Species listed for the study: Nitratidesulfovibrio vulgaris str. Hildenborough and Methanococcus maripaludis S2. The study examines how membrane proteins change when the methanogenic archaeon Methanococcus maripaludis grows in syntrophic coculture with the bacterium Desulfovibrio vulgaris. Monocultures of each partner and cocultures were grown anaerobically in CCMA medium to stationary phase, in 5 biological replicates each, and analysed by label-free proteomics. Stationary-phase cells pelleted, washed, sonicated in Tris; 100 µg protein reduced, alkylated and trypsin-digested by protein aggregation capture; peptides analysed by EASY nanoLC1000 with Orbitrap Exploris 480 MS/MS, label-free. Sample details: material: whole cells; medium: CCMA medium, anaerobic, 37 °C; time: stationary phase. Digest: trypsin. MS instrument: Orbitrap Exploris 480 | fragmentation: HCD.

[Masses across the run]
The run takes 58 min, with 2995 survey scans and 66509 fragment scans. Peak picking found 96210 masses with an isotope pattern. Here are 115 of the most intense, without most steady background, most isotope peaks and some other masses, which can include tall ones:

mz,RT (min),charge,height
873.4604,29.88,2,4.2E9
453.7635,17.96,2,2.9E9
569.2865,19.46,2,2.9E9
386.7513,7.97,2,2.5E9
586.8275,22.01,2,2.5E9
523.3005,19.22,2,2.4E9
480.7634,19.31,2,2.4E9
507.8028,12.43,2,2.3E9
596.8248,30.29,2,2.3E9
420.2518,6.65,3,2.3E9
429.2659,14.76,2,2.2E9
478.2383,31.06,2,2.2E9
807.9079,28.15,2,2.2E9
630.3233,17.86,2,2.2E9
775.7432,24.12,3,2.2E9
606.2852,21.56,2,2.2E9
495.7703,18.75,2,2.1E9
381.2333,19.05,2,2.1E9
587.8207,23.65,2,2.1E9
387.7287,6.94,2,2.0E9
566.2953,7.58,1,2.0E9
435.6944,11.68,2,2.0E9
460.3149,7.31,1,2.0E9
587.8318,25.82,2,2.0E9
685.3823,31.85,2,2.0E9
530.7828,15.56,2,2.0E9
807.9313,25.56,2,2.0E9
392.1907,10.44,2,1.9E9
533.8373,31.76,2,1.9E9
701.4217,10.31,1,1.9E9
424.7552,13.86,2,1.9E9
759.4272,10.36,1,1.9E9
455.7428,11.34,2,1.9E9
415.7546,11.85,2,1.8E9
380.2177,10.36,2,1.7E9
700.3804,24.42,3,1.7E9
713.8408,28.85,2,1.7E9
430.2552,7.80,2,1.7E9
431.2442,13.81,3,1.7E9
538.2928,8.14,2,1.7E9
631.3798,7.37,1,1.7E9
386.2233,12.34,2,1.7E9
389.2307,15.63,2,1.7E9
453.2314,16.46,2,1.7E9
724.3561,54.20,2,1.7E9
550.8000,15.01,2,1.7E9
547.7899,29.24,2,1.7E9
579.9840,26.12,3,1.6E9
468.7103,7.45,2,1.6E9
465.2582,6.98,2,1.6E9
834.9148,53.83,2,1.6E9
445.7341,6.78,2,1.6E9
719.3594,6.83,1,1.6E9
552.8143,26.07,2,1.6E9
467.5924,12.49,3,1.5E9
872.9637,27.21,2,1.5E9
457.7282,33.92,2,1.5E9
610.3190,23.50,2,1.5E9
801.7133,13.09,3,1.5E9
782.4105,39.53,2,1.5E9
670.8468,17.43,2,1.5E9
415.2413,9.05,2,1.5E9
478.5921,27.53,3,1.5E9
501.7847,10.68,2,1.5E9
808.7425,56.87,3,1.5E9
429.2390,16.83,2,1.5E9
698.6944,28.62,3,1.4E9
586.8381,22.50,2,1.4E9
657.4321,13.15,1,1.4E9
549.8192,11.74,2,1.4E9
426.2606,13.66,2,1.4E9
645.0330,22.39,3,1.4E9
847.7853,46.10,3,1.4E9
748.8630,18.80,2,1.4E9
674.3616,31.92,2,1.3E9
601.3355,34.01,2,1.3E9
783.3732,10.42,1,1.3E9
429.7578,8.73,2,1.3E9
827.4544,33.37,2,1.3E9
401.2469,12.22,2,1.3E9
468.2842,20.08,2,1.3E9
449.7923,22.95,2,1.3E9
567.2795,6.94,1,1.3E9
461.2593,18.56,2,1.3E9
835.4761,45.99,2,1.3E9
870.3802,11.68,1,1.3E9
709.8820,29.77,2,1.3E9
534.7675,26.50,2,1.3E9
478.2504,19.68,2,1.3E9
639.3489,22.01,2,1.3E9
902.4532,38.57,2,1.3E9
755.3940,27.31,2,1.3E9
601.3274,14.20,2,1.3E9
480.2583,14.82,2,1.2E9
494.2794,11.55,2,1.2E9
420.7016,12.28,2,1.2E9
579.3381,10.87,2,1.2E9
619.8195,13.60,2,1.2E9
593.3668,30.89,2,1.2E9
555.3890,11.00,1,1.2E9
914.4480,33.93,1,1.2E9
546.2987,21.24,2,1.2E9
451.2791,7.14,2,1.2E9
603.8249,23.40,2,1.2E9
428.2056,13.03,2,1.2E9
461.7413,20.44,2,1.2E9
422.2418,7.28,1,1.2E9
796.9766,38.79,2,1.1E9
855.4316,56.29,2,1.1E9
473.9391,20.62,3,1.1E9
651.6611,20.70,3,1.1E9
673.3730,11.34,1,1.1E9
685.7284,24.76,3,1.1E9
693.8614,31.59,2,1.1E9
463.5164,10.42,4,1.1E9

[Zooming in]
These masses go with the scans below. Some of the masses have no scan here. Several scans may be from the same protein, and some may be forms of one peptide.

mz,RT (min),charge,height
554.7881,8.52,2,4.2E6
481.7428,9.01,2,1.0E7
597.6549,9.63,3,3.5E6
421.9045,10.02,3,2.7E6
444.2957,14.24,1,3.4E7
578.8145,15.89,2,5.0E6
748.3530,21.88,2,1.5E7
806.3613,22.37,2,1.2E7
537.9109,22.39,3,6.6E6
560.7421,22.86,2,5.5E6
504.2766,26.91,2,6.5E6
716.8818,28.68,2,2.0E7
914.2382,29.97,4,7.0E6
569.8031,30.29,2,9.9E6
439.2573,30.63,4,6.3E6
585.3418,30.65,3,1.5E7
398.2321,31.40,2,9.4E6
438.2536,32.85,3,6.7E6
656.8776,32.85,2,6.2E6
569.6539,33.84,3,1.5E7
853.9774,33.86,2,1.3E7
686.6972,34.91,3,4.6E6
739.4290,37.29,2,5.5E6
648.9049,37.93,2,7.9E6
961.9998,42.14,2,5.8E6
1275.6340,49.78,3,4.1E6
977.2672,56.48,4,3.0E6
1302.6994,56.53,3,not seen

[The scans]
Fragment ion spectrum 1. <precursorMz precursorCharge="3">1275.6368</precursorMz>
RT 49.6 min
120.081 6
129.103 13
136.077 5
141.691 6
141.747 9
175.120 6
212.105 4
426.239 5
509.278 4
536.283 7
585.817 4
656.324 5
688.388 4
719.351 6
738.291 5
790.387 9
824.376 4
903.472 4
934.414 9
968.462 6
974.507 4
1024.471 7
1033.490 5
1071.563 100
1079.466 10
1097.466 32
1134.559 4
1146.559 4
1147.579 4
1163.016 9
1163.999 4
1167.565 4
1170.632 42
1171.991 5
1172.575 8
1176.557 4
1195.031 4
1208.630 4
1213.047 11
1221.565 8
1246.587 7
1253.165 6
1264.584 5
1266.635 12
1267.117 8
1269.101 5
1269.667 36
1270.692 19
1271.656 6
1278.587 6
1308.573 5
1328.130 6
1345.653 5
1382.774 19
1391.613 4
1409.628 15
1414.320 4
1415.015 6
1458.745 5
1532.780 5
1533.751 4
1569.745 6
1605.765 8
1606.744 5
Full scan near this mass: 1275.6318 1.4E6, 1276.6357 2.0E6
Ranking:
1) TGWVEHNDGTPNTPVTQTEYDVLVVPALAAWESAR isolated at M+1 (about even)
2) TGWVEHNDGTPNTPVTQ[Deamidated]TEYDVLVVPALAAWESAR (about even)
Either deamidation, or the instrument picked a heavier isotope.
Labelled peaks (top candidate): 136.077 imm. Y, 175.120 y1, 212.105 internal-PN, 426.239 internal-PVTQ, 536.283 y10^2+, 585.817 y11^2+, 656.324 internal-PVTQTE, 719.351 y6, 790.387 y7, 824.376 b7, 903.472 y8, 968.462 b18^2+, 974.507 y9, 1024.471 b19-NH3^2+, 1071.563 y10, 1079.466 b10-H2O, 1097.466 b10, 1163.016 b21-H2O^2+, 1170.632 y11, 1171.991 b21^2+, 1213.047 b22-NH3^2+, 1221.565 b22^2+, 1269.101 b23-H2O^2+, 1308.573 b12, 1382.774 y13, 1391.613 b13-H2O, 1409.628 b13

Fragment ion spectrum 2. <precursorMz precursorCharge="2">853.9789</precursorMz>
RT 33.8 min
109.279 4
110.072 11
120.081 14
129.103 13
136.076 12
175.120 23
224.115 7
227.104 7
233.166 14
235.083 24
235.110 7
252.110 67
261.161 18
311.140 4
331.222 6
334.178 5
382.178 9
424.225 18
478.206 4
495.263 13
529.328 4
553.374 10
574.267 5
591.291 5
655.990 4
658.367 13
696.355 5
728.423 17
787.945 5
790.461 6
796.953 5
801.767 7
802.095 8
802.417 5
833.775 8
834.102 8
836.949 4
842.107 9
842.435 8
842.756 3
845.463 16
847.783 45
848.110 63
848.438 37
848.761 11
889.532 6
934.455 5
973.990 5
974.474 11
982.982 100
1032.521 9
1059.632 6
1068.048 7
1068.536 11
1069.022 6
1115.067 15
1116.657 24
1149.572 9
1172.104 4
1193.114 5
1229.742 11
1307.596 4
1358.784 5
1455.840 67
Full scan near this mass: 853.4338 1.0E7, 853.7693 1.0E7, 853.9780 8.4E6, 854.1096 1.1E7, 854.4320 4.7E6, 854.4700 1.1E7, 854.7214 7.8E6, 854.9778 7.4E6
Ranking:
1) NHPEIGGLVNFVGVVR (almost certain)
Labelled peaks: 110.072 imm. H, 120.081 imm. F, 175.120 y1, 224.115 a2, 235.083 b2-NH3, 252.110 b2, 478.206 b4, 574.267 b5-NH3, 591.291 b5, 728.423 y14^2+, 787.945 y15-H2O^2+, 790.461 y7, 796.953 y15^2+, 845.463 precursor-NH3^2+, 889.532 y8, 1059.632 y10, 1116.657 y11, 1229.742 y12, 1358.784 y13, 1455.840 y14

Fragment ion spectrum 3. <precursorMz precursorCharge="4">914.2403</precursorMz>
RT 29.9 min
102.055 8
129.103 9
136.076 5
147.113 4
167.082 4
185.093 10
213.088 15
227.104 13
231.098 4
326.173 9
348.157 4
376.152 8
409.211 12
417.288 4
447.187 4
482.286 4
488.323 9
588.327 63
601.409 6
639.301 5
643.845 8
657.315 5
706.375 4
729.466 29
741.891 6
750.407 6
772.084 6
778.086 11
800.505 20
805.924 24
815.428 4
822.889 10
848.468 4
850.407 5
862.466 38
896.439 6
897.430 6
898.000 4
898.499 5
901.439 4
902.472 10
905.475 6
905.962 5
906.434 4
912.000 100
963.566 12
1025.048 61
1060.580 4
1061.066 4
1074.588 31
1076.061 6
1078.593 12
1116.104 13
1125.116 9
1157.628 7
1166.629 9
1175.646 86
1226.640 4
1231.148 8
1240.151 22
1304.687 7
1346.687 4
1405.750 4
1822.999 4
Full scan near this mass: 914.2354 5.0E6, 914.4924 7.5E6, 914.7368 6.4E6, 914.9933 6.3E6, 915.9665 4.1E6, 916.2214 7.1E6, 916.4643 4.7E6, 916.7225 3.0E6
Ranking: none found

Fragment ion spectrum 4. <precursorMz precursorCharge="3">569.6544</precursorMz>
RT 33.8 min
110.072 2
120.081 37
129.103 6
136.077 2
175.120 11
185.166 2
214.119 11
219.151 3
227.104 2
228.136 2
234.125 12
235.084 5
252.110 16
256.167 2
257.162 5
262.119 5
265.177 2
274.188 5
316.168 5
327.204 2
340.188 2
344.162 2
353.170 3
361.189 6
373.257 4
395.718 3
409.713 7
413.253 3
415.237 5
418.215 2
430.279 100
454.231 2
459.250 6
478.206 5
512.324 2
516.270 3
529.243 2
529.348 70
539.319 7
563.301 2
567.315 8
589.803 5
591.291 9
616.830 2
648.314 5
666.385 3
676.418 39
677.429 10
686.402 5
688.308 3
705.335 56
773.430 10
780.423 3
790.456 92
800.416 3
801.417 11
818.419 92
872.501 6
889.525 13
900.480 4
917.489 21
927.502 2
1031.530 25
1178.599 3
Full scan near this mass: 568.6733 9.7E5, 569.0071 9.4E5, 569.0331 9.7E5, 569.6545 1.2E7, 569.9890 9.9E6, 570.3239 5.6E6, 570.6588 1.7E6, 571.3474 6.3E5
The same neutral mass as scan 2, in a different charge state and at about the same time. Shared peaks include that scan's b2, b4, b5, y1, y7 and y8.
Ranking:
1) NHPEIGGLVNFVGVVR (almost certain)
Labelled peaks: 110.072 imm. H, 120.081 imm. F, 175.120 y1, 214.119 internal-VN, 227.104 internal-PE, 228.136 internal-IGG, 234.125 internal-NF-CO, 235.084 b2-NH3, 252.110 b2, 256.167 internal-VGV, 257.162 y2-NH3, 262.119 internal-NF, 265.177 y5^2+, 274.188 y2, 327.204 internal-LVN, 340.188 internal-PEI, 344.162 b7-H2O^2+, 353.170 b7^2+, 361.189 internal-VNF, 373.257 y3, 409.713 b8^2+, 413.253 y4-NH3, 430.279 y4, 454.231 internal-PEIGG, 459.250 b9^2+, 478.206 b4, 512.324 y5-NH3, 516.270 b10^2+, 529.348 y5, 567.315 internal-PEIGGL, 589.803 b11^2+, 591.291 b5, 648.314 b6, 676.418 y6, 688.308 b7-NH3, 705.335 b7, 773.430 y7-NH3, 790.456 y7, 818.419 b8, 872.501 y8-NH3, 889.525 y8, 917.489 b9, 1031.530 b10, 1178.599 b11

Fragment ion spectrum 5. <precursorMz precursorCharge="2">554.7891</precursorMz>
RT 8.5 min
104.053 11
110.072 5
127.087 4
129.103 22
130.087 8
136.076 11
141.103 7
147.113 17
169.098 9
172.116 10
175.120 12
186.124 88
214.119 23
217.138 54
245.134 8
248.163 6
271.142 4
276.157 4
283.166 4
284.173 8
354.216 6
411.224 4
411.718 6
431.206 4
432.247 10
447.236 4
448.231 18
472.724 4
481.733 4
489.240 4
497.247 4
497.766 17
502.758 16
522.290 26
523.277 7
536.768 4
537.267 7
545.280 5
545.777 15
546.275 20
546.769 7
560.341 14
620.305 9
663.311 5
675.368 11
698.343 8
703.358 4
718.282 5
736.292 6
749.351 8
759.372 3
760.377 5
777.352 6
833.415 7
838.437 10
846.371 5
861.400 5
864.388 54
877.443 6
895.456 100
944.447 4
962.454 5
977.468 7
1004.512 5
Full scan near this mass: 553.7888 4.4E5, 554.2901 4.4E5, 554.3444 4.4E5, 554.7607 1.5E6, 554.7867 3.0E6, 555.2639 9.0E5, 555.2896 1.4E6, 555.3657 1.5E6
Ranking:
1) NVGYDKGVEK (almost certain)
Labelled peaks: 129.103 y1-H2O, 130.087 y1-NH3, 136.076 imm. Y, 147.113 y1, 186.124 a2, 214.119 b2, 271.142 b3, 276.157 y2, 432.247 y4, 448.231 y8^2+, 472.724 b9-H2O^2+, 481.733 b9^2+, 497.766 y9^2+, 545.777 precursor-H2O^2+, 546.275 precursor-NH3^2+, 560.341 y5, 675.368 y6, 833.415 b8, 838.437 y7, 877.443 y8-H2O, 895.456 y8, 944.447 b9-H2O, 962.454 b9
Apparently also in the isolation window: MISNSEYHK, 2+, precursor 554.76. Ions: 245.134 b2, 284.173 y2, 447.236 y3, 663.311 y5, 777.352 y6, 864.388 y7, 977.468 y8

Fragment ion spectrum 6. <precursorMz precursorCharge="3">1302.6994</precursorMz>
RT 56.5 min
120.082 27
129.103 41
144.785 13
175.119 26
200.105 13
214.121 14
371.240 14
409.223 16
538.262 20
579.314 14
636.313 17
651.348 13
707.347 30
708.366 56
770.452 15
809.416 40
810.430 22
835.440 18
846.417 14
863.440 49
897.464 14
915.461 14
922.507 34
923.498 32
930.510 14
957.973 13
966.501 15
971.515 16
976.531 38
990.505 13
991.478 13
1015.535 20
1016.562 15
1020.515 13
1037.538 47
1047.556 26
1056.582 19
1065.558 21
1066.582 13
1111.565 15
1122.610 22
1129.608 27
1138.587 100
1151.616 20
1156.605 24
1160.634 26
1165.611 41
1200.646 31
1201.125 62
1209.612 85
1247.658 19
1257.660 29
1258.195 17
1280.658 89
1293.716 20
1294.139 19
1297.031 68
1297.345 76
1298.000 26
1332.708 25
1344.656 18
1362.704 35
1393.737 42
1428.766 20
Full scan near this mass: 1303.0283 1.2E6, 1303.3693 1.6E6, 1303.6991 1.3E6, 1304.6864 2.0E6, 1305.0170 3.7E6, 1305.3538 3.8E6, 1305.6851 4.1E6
Ranking:
1) AGHDAALAGVIALSDPTPTTVAVEAALLAATDLTGLEYAR (almost certain)
Labelled peaks: 175.119 y1, 409.223 y3, 538.262 y4, 636.313 b7, 651.348 y5, 707.347 b8, 708.366 y6, 809.416 y7, 835.440 a10, 863.440 b10, 922.507 y8, 930.510 y18-NH3^2+, 976.531 b11, 1015.535 b22^2+, 1020.515 y9-NH3, 1037.538 y9, 1047.556 b12, 1065.558 y21-H2O^2+, 1129.608 b24^2+, 1138.587 y10, 1160.634 b13, 1200.646 b26^2+, 1209.612 y11, 1247.658 b14, 1280.658 y12, 1297.031 precursor-NH3^3+, 1362.704 b15, 1393.737 y13

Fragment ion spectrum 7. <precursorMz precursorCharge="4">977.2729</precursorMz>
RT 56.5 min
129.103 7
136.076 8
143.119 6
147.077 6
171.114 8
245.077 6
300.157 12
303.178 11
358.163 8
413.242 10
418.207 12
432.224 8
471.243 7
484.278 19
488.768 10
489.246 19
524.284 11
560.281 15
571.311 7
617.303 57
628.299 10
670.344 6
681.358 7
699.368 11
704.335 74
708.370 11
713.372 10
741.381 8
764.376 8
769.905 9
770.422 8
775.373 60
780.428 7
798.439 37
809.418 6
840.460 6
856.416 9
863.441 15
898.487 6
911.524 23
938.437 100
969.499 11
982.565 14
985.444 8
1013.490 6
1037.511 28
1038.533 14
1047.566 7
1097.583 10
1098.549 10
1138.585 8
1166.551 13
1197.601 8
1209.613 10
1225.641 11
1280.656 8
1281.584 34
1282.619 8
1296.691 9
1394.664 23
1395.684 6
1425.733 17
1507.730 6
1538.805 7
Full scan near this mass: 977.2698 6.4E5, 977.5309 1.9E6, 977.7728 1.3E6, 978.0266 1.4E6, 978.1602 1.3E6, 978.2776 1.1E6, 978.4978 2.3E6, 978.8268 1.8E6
The same neutral mass as scan 6, at another charge and at about the same time. The peaks in common include that scan's b10, b12, y6, y7, y10, y11 and y12.
Ranking:
1) AGHDAALAGVIALSDPTPTTVAVEAALLAATDLTGLEYAR (highly likely)
Labelled peaks: 136.076 imm. Y, 432.224 b10^2+, 488.768 b11^2+, 524.284 b12^2+, 708.370 y6, 764.376 b9, 780.428 y15-H2O^2+, 809.418 y7, 863.441 b10, 1047.566 b12, 1138.585 y10, 1209.613 y11, 1280.656 y12
Apparently also in the isolation window: GLELASQVLADGAAEILDEVYASGAADRQ, 3+, precursor 978.16. Ions: 147.077 y1, 171.114 b2, 300.157 b3, 303.178 y2, 413.242 b4, 418.207 y3, 484.278 b5, 489.246 y4, 560.281 y5, 571.311 b6, 617.303 y6, 699.368 b7, 704.335 y7, 775.373 y8, 798.439 b8, 911.524 b9, 938.437 y9, 982.565 b10, 1037.511 y10, 1097.583 b11, 1166.551 y11, 1225.641 b13, 1281.584 y12, 1296.691 b14, 1394.664 y13, 1425.733 b15, 1538.805 b16

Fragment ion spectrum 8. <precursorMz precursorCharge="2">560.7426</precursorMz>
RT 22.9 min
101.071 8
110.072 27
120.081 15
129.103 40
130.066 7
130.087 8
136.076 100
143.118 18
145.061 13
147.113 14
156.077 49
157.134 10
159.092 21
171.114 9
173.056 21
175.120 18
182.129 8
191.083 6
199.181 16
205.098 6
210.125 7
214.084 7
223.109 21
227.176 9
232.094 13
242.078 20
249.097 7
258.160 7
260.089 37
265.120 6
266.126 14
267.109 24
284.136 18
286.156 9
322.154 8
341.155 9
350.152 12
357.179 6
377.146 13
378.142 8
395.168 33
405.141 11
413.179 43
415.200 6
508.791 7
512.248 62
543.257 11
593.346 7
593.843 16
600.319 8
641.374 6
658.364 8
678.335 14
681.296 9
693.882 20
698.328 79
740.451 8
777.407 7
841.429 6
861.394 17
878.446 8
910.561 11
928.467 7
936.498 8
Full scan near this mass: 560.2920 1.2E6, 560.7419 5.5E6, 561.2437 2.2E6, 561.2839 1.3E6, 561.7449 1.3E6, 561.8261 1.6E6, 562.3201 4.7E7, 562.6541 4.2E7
Ranking:
1) DGSYWVEQH (almost certain)
Labelled peaks: 101.071 imm. Q, 110.072 imm. H, 136.076 imm. Y, 145.061 a2, 156.077 y1, 159.092 imm. W, 173.056 b2, 232.094 a3, 242.078 b3-H2O, 258.160 internal-WV-CO, 260.089 b3, 266.126 y2-H2O, 267.109 y2-NH3, 284.136 y2, 286.156 internal-WV, 322.154 internal-YW-CO, 341.155 y5-NH3^2+, 350.152 internal-YW, 357.179 internal-VEQ, 395.168 y3-H2O, 405.141 b4-H2O, 413.179 y3, 415.200 internal-WVE, 512.248 y4, 543.257 internal-WVEQ, 681.296 y5-NH3, 698.328 y5, 861.394 y6

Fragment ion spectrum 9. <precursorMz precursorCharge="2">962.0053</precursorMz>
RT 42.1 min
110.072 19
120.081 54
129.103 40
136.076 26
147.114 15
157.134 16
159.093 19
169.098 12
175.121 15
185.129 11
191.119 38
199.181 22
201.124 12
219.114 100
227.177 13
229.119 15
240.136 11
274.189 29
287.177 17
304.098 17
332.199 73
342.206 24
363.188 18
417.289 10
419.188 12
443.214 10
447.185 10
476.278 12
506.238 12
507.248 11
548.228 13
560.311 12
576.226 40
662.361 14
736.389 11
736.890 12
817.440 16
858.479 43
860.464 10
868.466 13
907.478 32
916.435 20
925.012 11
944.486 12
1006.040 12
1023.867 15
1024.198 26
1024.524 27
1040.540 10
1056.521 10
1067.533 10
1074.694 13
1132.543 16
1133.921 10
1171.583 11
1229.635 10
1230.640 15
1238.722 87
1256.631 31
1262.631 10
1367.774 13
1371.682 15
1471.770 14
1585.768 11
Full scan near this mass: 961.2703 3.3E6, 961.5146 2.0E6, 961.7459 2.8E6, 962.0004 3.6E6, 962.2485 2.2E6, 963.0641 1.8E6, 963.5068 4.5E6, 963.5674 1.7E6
Ranking: not identified

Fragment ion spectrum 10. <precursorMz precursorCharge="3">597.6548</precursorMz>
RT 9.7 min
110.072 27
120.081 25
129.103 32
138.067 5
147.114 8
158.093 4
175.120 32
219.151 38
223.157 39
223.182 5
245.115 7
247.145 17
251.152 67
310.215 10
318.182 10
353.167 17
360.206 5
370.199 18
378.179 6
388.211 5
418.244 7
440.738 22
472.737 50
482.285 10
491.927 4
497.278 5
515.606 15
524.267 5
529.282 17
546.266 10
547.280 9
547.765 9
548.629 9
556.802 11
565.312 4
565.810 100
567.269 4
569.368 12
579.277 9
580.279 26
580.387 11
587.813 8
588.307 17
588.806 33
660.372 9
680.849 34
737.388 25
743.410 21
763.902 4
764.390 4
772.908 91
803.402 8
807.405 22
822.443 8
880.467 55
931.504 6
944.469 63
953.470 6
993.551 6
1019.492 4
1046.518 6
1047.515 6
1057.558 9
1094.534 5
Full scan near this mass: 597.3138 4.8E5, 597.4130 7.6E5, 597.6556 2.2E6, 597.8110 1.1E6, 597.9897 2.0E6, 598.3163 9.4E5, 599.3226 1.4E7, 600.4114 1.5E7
Ranking:
1) FVALGEKDKEKADNAR (almost certain)
Labelled peaks: 120.081 imm. F, 158.093 y1-NH3, 175.120 y1, 219.151 a2, 247.145 b2, 318.182 b3, 491.927 y13^3+, 515.606 y14^3+, 546.266 y5, 548.629 y15^3+, 587.813 y10^2+, 680.849 y12^2+, 737.388 y13^2+, 763.902 y14-H2O^2+, 764.390 b14-H2O^2+, 772.908 y14^2+, 803.402 y7, 822.443 y15^2+, 931.504 y8, 1046.518 y9, 1047.515 y9 13C

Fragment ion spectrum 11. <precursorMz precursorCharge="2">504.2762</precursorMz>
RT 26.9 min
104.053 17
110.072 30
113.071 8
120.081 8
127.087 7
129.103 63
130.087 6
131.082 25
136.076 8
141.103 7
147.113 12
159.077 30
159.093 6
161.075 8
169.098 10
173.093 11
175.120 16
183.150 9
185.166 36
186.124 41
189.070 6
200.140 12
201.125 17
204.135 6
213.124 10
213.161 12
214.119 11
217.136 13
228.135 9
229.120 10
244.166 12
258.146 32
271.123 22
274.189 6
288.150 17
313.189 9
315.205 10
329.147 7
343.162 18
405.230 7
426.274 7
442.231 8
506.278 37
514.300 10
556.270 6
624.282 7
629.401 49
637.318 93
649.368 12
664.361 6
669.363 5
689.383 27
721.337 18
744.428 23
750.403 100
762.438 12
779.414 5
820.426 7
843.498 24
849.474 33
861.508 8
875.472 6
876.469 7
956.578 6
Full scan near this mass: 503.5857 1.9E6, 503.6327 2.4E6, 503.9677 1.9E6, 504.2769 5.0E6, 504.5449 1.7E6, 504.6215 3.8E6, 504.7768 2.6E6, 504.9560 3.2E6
Ranking:
1) SAVLMTMVR (almost certain)
Labelled peaks: 104.053 imm. M, 131.082 a2, 159.077 b2, 175.120 y1, 258.146 b3, 274.189 y2, 405.230 y3, 506.278 y4, 637.318 y5, 750.403 y6, 849.474 y7
Apparently also in the isolation window: NVDINIVDPSKIGK, 3+, precursor 504.62. Ions: 147.113 y1, 204.135 y2, 214.119 b2, 329.147 b3, 442.231 b4, 629.401 y6, 669.363 b6, 744.428 y7, 843.498 y8, 956.578 y9

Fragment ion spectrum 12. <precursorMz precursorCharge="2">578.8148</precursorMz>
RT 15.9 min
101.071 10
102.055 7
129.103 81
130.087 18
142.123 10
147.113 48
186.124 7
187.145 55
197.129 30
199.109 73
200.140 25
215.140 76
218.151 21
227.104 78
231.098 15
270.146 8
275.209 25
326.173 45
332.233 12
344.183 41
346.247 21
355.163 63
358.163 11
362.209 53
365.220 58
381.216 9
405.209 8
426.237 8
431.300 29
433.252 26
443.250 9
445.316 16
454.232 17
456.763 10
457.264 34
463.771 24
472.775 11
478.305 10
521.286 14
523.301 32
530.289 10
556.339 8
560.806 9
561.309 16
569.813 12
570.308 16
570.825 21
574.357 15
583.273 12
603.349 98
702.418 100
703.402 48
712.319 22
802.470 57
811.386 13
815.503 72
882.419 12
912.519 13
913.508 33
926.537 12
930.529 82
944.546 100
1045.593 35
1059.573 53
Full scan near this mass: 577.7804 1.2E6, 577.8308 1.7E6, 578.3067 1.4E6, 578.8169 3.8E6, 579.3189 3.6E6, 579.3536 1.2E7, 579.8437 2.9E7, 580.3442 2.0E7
Ranking: unknown

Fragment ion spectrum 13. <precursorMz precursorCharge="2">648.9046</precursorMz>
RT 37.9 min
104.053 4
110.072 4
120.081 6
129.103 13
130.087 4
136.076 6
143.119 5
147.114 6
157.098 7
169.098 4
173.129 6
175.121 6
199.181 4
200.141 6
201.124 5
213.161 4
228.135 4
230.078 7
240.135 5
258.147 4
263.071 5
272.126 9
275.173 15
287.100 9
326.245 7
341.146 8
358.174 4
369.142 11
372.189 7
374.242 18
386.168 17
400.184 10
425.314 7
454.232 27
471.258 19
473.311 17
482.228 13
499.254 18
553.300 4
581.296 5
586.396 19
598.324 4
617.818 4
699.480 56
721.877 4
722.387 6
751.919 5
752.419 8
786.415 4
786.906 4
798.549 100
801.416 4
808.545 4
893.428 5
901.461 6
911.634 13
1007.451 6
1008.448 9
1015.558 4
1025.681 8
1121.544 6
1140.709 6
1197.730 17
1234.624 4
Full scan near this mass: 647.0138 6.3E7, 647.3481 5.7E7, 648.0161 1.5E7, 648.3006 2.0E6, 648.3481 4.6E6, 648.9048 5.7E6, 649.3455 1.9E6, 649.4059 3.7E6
Ranking:
1) VGDNIVLIVVGAK (almost certain)
Labelled peaks: 129.103 a2, 130.087 y1-NH3, 147.114 y1, 157.098 b2, 200.141 y2-H2O, 201.124 y2-NH3, 213.161 internal-IV, 228.135 internal-NI, 230.078 internal-DN, 258.147 y3-NH3, 272.126 b3, 275.173 y3, 287.100 internal-GDN, 326.245 internal-IVL, 358.174 a4, 369.142 b4-NH3, 374.242 y4, 386.168 b4, 400.184 internal-GDNI, 425.314 internal-VLIV, 471.258 a5, 473.311 y5, 482.228 b5-NH3, 499.254 b5, 581.296 b6-NH3, 586.396 y6, 598.324 b6, 699.480 y7, 798.549 y8, 911.634 y9, 1025.681 y10, 1140.709 y11, 1197.730 y12

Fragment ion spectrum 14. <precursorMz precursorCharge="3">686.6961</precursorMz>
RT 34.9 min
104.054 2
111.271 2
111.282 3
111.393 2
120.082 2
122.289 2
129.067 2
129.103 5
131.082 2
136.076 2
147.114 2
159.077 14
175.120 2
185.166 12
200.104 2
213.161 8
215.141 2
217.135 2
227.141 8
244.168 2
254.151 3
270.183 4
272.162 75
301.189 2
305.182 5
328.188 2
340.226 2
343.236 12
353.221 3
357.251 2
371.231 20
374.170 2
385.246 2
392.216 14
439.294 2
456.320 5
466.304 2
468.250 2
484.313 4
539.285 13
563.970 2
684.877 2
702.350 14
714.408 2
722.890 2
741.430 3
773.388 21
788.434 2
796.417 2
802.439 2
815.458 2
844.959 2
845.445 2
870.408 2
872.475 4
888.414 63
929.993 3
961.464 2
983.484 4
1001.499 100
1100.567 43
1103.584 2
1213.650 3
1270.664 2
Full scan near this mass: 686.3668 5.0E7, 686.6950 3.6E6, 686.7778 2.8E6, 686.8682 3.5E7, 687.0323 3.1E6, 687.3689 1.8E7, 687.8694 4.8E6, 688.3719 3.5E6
Ranking:
1) AGADDFLRLPVDQAELTAR (highly likely)
Labelled peaks: 120.082 imm. F, 129.067 b2, 175.120 y1, 200.104 b3, 741.430 y13^2+, 788.434 y7, 872.475 y15^2+, 929.993 y16^2+
Apparently also in the isolation window: TGLVLDAYFSGTK, 2+, precursor 686.37. Ions: 147.114 y1, 159.077 b2, 272.162 b3, 305.182 y3, 371.231 b4, 392.216 y4, 484.313 b5, 539.285 y5, 702.350 y6, 773.388 y7, 888.414 y8, 1001.499 y9, 1100.567 y10, 1213.650 y11

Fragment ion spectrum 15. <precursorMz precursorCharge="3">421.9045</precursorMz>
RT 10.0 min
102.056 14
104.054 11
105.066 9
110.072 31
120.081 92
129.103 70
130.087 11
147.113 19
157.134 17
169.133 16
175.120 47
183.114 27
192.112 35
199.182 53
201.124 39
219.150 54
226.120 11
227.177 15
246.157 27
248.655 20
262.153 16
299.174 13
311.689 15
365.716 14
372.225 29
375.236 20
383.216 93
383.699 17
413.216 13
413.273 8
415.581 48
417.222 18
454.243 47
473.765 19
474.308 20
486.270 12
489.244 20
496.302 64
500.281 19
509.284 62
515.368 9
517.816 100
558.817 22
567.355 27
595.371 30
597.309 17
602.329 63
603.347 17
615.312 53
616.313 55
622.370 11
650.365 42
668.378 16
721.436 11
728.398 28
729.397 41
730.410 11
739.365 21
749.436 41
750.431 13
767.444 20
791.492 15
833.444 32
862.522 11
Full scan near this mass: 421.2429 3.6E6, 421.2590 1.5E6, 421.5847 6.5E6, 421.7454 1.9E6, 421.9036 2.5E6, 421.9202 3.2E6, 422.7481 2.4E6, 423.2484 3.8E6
Against scan 10, this peptide measures about 527.25 Da lighter. Shifted by that mass, divided by the ion's charge: scan 10's y12^2+ to 417.222 (y7^2+ here), y13^2+ to 473.765 (y8^2+ here), y14^2+ to 509.284 (y9^2+ here), y15^2+ to 558.817 (y10^2+ here).
Ranking:
1) FVALGEKDKEK (almost certain)
Labelled peaks: 102.056 imm. E, 120.081 imm. F, 129.103 y1-H2O, 130.087 y1-NH3, 147.113 y1, 219.150 a2, 372.225 internal-KDK, 417.222 y7^2+, 473.765 y8^2+, 486.270 b9-NH3^2+, 500.281 y9-H2O^2+, 509.284 y9^2+, 558.817 y10^2+, 728.398 b7-NH3, 833.444 y7
Apparently also in the isolation window: EVNKPVVIHAR, 3+, precursor 421.26. Ions: 175.120 y1, 246.157 y2, 383.216 y3, 496.302 y4, 595.371 y5, 791.492 y7

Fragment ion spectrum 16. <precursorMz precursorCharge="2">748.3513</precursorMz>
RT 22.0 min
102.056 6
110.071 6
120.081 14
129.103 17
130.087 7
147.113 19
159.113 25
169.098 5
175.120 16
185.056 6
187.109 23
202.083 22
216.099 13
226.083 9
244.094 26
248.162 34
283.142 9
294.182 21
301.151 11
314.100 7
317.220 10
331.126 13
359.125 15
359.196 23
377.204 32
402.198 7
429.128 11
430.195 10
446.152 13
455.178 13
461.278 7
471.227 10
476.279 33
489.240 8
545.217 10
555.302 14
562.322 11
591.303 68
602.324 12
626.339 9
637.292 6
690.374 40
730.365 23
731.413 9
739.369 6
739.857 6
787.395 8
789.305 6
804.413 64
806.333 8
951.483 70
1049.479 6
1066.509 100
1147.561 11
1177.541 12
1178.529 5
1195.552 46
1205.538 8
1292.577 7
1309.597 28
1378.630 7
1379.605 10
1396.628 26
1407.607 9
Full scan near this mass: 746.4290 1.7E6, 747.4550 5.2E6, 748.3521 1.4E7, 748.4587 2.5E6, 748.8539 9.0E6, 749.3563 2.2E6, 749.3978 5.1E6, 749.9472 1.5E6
Ranking:
1) VSNEDFNVDVETK (almost certain)
Labelled peaks: 102.056 imm. E, 120.081 imm. F, 129.103 y1-H2O, 130.087 y1-NH3, 147.113 y1, 159.113 a2, 169.098 b2-H2O, 187.109 b2, 202.083 internal-SN, 216.099 internal-NE-CO, 226.083 internal-NE-H2O, 244.094 internal-NE, 248.162 y2, 283.142 b3-H2O, 301.151 b3, 331.126 internal-SNE, 359.196 y3-H2O, 377.204 y3, 402.198 a4, 430.195 b4, 446.152 internal-SNED, 476.279 y4, 545.217 b5, 591.303 y5, 690.374 y6, 789.305 b7-NH3, 804.413 y7, 806.333 b7, 951.483 y8, 1049.479 y9-NH3, 1066.509 y9, 1177.541 y10-H2O, 1178.529 y10-NH3, 1195.552 y10, 1292.577 y11-NH3, 1309.597 y11, 1378.630 y12-H2O, 1379.605 y12-NH3, 1396.628 y12

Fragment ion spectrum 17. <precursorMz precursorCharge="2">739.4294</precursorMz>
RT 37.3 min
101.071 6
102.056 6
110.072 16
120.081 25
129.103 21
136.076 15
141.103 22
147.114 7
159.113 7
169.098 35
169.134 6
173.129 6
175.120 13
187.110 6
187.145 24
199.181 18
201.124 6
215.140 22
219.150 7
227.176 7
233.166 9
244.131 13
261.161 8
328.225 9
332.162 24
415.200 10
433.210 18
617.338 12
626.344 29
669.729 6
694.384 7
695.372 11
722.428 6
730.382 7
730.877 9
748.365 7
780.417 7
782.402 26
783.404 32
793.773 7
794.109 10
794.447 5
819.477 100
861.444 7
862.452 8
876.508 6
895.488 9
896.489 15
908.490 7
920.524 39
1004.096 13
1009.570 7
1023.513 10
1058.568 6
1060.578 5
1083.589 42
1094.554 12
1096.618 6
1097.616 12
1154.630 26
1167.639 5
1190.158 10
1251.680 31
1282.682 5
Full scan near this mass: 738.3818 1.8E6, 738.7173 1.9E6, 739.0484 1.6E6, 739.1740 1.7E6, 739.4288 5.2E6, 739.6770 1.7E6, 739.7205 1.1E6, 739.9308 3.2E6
Ranking:
1) LLPAYTPYLASLR (almost certain)
Labelled peaks: 136.076 imm. Y, 175.120 y1, 199.181 a2, 227.176 b2, 332.162 internal-PAY, 433.210 internal-PAYT, 617.338 y11-H2O^2+, 626.344 y11^2+, 722.428 y6, 819.477 y7, 920.524 y8, 1083.589 y9, 1154.630 y10, 1251.680 y11

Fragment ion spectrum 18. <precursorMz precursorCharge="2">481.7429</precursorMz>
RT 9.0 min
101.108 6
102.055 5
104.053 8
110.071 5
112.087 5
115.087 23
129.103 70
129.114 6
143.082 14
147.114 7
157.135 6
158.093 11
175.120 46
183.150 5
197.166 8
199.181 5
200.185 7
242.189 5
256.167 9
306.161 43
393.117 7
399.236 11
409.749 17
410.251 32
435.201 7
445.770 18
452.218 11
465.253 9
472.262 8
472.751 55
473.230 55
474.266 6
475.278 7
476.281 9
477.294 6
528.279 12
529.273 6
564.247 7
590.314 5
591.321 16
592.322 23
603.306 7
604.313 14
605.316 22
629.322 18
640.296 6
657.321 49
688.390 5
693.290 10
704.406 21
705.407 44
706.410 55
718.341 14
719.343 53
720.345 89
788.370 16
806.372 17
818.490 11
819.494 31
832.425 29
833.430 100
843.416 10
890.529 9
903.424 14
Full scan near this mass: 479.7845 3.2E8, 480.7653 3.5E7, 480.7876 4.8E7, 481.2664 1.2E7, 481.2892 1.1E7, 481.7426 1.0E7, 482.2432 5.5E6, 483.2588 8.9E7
Ranking:
1) RIEEEMR (almost certain)
Labelled peaks: 102.055 imm. E, 104.053 imm. M, 112.087 imm. R-NH3, 129.114 a1, 158.093 y1-NH3, 175.120 y1, 306.161 y2, 399.236 b3, 435.201 y3, 473.230 precursor-NH3^2+, 528.279 b4, 564.247 y4, 640.296 b5-NH3, 657.321 b5, 693.290 y5, 788.370 b6, 806.372 y6

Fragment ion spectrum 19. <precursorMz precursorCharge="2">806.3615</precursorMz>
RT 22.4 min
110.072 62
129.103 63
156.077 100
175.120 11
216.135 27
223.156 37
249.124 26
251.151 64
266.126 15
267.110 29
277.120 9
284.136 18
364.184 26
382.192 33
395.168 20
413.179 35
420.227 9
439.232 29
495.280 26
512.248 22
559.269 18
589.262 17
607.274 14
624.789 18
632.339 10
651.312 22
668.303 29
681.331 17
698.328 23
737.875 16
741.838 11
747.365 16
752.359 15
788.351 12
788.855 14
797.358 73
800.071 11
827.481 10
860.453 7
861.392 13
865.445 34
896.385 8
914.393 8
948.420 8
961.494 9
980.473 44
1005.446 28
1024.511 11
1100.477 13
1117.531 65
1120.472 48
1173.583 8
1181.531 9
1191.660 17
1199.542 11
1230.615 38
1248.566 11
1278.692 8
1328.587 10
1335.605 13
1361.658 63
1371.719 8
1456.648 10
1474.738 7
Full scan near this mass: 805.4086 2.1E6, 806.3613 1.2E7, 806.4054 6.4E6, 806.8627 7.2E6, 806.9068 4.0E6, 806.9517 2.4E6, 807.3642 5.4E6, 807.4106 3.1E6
Against scan 8, this peptide measures about 491.24 Da heavier. Recurring here: scan 8's y1, y2, y3, y4, y5 and y6.
Ranking:
1) EFSKDGSYWVEQH (almost certain)
Labelled peaks: 110.072 imm. H, 156.077 y1, 216.135 internal-SK, 249.124 a2, 266.126 y2-H2O, 267.110 y2-NH3, 277.120 b2, 284.136 y2, 395.168 y3-H2O, 413.179 y3, 512.248 y4, 589.262 b5-H2O, 607.274 b5, 624.789 y10^2+, 668.303 y11^2+, 698.328 y5, 741.838 y12^2+, 797.358 precursor-H2O^2+, 861.392 y6, 896.385 b8-H2O, 914.393 b8, 948.420 y7, 1005.446 y8, 1100.477 b9, 1120.472 y9, 1181.531 b10-H2O, 1199.542 b10, 1248.566 y10, 1328.587 b11, 1335.605 y11, 1456.648 b12
Apparently also in the isolation window: HLMLHDLTPDTYR, 2+, precursor 806.41. Ions: 175.120 y1, 251.151 b2, 382.192 b3, 439.232 y3, 495.280 b4, 632.339 b5, 651.312 y5, 747.365 b6, 752.359 y6, 860.453 b7, 865.445 y7, 961.494 b8, 980.473 y8, 1117.531 y9, 1173.583 b10, 1230.615 y10, 1361.658 y11, 1474.738 y12

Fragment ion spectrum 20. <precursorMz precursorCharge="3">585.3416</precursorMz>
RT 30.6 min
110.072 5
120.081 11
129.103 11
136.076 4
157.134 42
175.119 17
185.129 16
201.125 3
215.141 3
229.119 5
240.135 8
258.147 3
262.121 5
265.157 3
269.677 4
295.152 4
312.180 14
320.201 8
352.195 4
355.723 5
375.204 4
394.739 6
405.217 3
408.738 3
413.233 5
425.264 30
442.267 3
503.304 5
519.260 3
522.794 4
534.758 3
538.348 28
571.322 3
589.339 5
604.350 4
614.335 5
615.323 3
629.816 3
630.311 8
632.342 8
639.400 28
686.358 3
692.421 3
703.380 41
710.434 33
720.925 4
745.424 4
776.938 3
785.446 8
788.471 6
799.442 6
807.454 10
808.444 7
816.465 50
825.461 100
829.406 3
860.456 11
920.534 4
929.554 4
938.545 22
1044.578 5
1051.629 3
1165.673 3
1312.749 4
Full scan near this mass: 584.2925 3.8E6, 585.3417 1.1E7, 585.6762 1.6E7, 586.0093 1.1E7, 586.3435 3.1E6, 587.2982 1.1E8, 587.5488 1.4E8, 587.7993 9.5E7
Ranking:
1) AIEKFNIIDATLIHR (almost certain)
Labelled peaks: 110.072 imm. H, 120.081 imm. F, 157.134 a2, 175.119 y1, 185.129 b2, 201.125 internal-ID-CO, 215.141 internal-TL, 229.119 internal-ID, 240.135 internal-EK-H2O, 258.147 internal-EK, 262.121 internal-FN, 269.677 y4^2+, 295.152 y2-NH3, 312.180 y2, 320.201 y5^2+, 352.195 b6^2+, 355.723 y6^2+, 375.204 internal-FNI, 405.217 internal-EKF, 408.738 b7^2+, 413.233 y7^2+, 425.264 y3, 442.267 b4, 503.304 internal-KFNI, 519.260 internal-EKFN, 522.794 b9^2+, 538.348 y4, 571.322 b5-H2O, 589.339 b5, 639.400 y5, 686.358 b6-NH3, 692.421 y6-H2O, 703.380 b6, 710.434 y6, 720.925 y12^2+, 776.938 y13-NH3^2+, 785.446 y13^2+, 788.471 a7, 799.442 b7-NH3, 807.454 y7-H2O, 808.444 y7-NH3, 816.465 b7, 825.461 y7, 920.534 y8-H2O, 929.554 b8, 938.545 y8, 1044.578 b9, 1051.629 y9, 1165.673 y10, 1312.749 y11

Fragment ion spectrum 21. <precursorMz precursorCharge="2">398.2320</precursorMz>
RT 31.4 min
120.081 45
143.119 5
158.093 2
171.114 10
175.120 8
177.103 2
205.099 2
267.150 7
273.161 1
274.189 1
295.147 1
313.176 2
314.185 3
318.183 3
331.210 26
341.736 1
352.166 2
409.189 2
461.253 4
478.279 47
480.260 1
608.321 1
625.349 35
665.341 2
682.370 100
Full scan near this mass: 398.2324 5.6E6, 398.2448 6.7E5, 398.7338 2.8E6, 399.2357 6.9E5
Ranking:
1) LGFFGVR (almost certain)
Labelled peaks: 120.081 imm. F, 143.119 a2, 158.093 y1-NH3, 171.114 b2, 175.120 y1, 177.103 internal-GF-CO, 205.099 internal-GF, 267.150 internal-FF-CO, 274.189 y2, 295.147 internal-FF, 313.176 y5^2+, 314.185 y3-NH3, 318.183 b3, 331.210 y3, 352.166 internal-GFF, 409.189 internal-GFFG, 461.253 y4-NH3, 478.279 y4, 608.321 y5-NH3, 625.349 y5, 665.341 y6-NH3, 682.370 y6

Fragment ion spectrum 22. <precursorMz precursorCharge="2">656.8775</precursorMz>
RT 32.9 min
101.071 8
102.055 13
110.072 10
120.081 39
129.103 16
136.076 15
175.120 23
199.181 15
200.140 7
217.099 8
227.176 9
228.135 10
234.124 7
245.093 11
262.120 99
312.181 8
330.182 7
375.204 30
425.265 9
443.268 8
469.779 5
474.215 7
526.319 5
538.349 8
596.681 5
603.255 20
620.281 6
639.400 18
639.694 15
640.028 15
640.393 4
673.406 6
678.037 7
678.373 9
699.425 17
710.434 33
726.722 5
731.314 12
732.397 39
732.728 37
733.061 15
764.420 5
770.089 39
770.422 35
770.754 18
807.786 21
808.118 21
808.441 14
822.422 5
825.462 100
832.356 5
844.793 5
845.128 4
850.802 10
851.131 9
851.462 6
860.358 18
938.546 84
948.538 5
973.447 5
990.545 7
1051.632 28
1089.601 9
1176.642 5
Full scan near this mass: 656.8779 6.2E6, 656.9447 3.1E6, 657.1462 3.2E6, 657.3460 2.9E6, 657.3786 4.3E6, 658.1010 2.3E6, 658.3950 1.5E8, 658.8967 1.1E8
Against scan 20, this peptide measures about 441.26 Da lighter. Shared peaks include scan 20's y2, y3, y4, y5, y6, y7, y8 and y9. Shifted by that mass: that scan's b6 to 262.120 (b2 here), b7 to 375.204 (b3 here).
Ranking:
1) FNIIDATLIHR (almost certain)
Labelled peaks: 110.072 imm. H, 120.081 imm. F, 175.120 y1, 199.181 internal-II-CO, 200.140 internal-NI-CO, 227.176 internal-II, 228.135 internal-NI, 234.124 a2, 245.093 b2-NH3, 262.120 b2, 312.181 y2, 375.204 b3, 425.265 y3, 469.779 y8^2+, 526.319 y9^2+, 538.349 y4, 639.400 y5, 710.434 y6, 808.441 y7-NH3, 825.462 y7, 938.546 y8, 1051.632 y9

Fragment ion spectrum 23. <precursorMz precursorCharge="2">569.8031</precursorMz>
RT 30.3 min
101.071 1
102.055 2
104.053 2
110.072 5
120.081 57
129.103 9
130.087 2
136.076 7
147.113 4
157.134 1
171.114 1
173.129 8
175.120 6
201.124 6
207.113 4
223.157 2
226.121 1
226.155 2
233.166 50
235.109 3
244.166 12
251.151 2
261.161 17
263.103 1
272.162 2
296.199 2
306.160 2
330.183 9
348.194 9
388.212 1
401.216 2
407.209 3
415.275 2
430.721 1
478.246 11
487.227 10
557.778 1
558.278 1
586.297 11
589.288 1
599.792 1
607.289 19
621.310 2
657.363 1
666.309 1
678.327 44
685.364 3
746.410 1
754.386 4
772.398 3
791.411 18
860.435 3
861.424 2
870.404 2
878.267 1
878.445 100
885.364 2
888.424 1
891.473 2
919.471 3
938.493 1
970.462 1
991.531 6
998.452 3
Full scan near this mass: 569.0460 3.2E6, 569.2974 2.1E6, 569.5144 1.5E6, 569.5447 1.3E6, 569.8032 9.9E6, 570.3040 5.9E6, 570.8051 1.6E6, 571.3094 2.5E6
Ranking:
1) FLSLAEATMR (almost certain)
Labelled peaks: 102.055 imm. E, 104.053 imm. M, 120.081 imm. F, 173.129 internal-LS-CO, 175.120 y1, 201.124 internal-LS, 233.166 a2, 261.161 b2, 272.162 internal-SLA, 306.160 y2, 330.183 b3-H2O, 348.194 b3, 407.209 y3, 430.721 y8-H2O^2+, 478.246 y4, 607.289 y5, 678.327 y6, 791.411 y7, 860.435 y8-H2O, 861.424 y8-NH3, 878.445 y8, 991.531 y9
Apparently also in the isolation window: NRTDVVSFLGAGFYDHHIPK, 4+, precursor 569.05. Ions: 147.113 y1, 244.166 y2, 487.227 b4, 586.297 b5, 685.364 b6, 772.398 b7, 919.471 b8

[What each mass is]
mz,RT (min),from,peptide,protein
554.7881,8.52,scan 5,NVGYDKGVEK,moaE
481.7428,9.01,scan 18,RIEEEMR,Response regulator (Q72C33)
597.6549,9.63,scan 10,FVALGEKDKEKADNAR,TPR domain protein (Q727F9)
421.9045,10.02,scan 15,FVALGEKDKEK,TPR domain protein (Q727F9)
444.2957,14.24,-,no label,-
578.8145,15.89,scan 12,no label,-
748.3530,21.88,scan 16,VSNEDFNVDVETK,moaE
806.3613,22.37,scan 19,EFSKDGSYWVEQH,moaE
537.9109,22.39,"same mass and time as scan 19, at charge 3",EFSKDGSYWVEQH,moaE
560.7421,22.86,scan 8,DGSYWVEQH,moaE
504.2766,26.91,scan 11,SAVLMTMVR,Response regulator (Q72C33)
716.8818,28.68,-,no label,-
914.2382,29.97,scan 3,no label,-
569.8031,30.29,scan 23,FLSLAEATMR,Response regulator (Q72C33)
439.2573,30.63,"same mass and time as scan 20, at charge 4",AIEKFNIIDATLIHR,moaE
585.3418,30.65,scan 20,AIEKFNIIDATLIHR,moaE
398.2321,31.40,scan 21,LGFFGVR,Response regulator (Q72C33)
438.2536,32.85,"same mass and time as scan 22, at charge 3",FNIIDATLIHR,moaE
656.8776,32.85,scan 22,FNIIDATLIHR,moaE
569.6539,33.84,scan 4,NHPEIGGLVNFVGVVR,moaE
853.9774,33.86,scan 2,NHPEIGGLVNFVGVVR,moaE
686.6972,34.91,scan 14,AGADDFLRLPVDQAELTAR,Response regulator (Q72C33)
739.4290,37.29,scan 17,LLPAYTPYLASLR,Response regulator (Q72C33)
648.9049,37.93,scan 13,VGDNIVLIVVGAK,moaE
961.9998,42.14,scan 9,no label,-
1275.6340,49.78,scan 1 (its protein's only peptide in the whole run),TGWVEHNDGTPNTPVTQTEYDVLVVPALAAWESAR isolated at M+1 (uncertain),"Tail fiber assembly protein, putative (Q72C01) (rests on one peptide)"
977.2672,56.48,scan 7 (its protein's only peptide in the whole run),AGHDAALAGVIALSDPTPTTVAVEAALLAATDLTGLEYAR,"Tail fiber assembly protein, putative (Q72C01) (rests on one peptide)"
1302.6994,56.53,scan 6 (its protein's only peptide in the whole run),AGHDAALAGVIALSDPTPTTVAVEAALLAATDLTGLEYAR,"Tail fiber assembly protein, putative (Q72C01) (rests on one peptide)"

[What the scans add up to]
- Scans 1, 6 and 7: 2 peptides of Tail fiber assembly protein, putative (DVU_1483, Q72C01, Nitratidesulfovibrio vulgaris). These scans cover residues 39-73 and 98-137 of its 169 residues.
- Scans 2, 4, 5, 8, 13, 16, 19, 20 and 22: 8 peptides of Molybdopterin biosynthesis MoaE (moaE, Q6LXW1, Methanococcus maripaludis). These scans cover residues 4-16, 21-46, 71-85, 91-103 and 129-141 of its 141 residues.
- Scans 10 and 15: 2 peptides of TPR domain protein (DVU_2896, Q727F9, Nitratidesulfovibrio vulgaris). These scans cover residues 964-979 of its 1076 residues.
- Scans 11, 14, 17, 18, 21 and 23: 6 peptides of Response regulator (DVU_1451, Q72C33, Nitratidesulfovibrio vulgaris). These scans cover residues 107-125, 145-151, 160-172, 213-221, 299-305 and 342-351 of its 389 residues.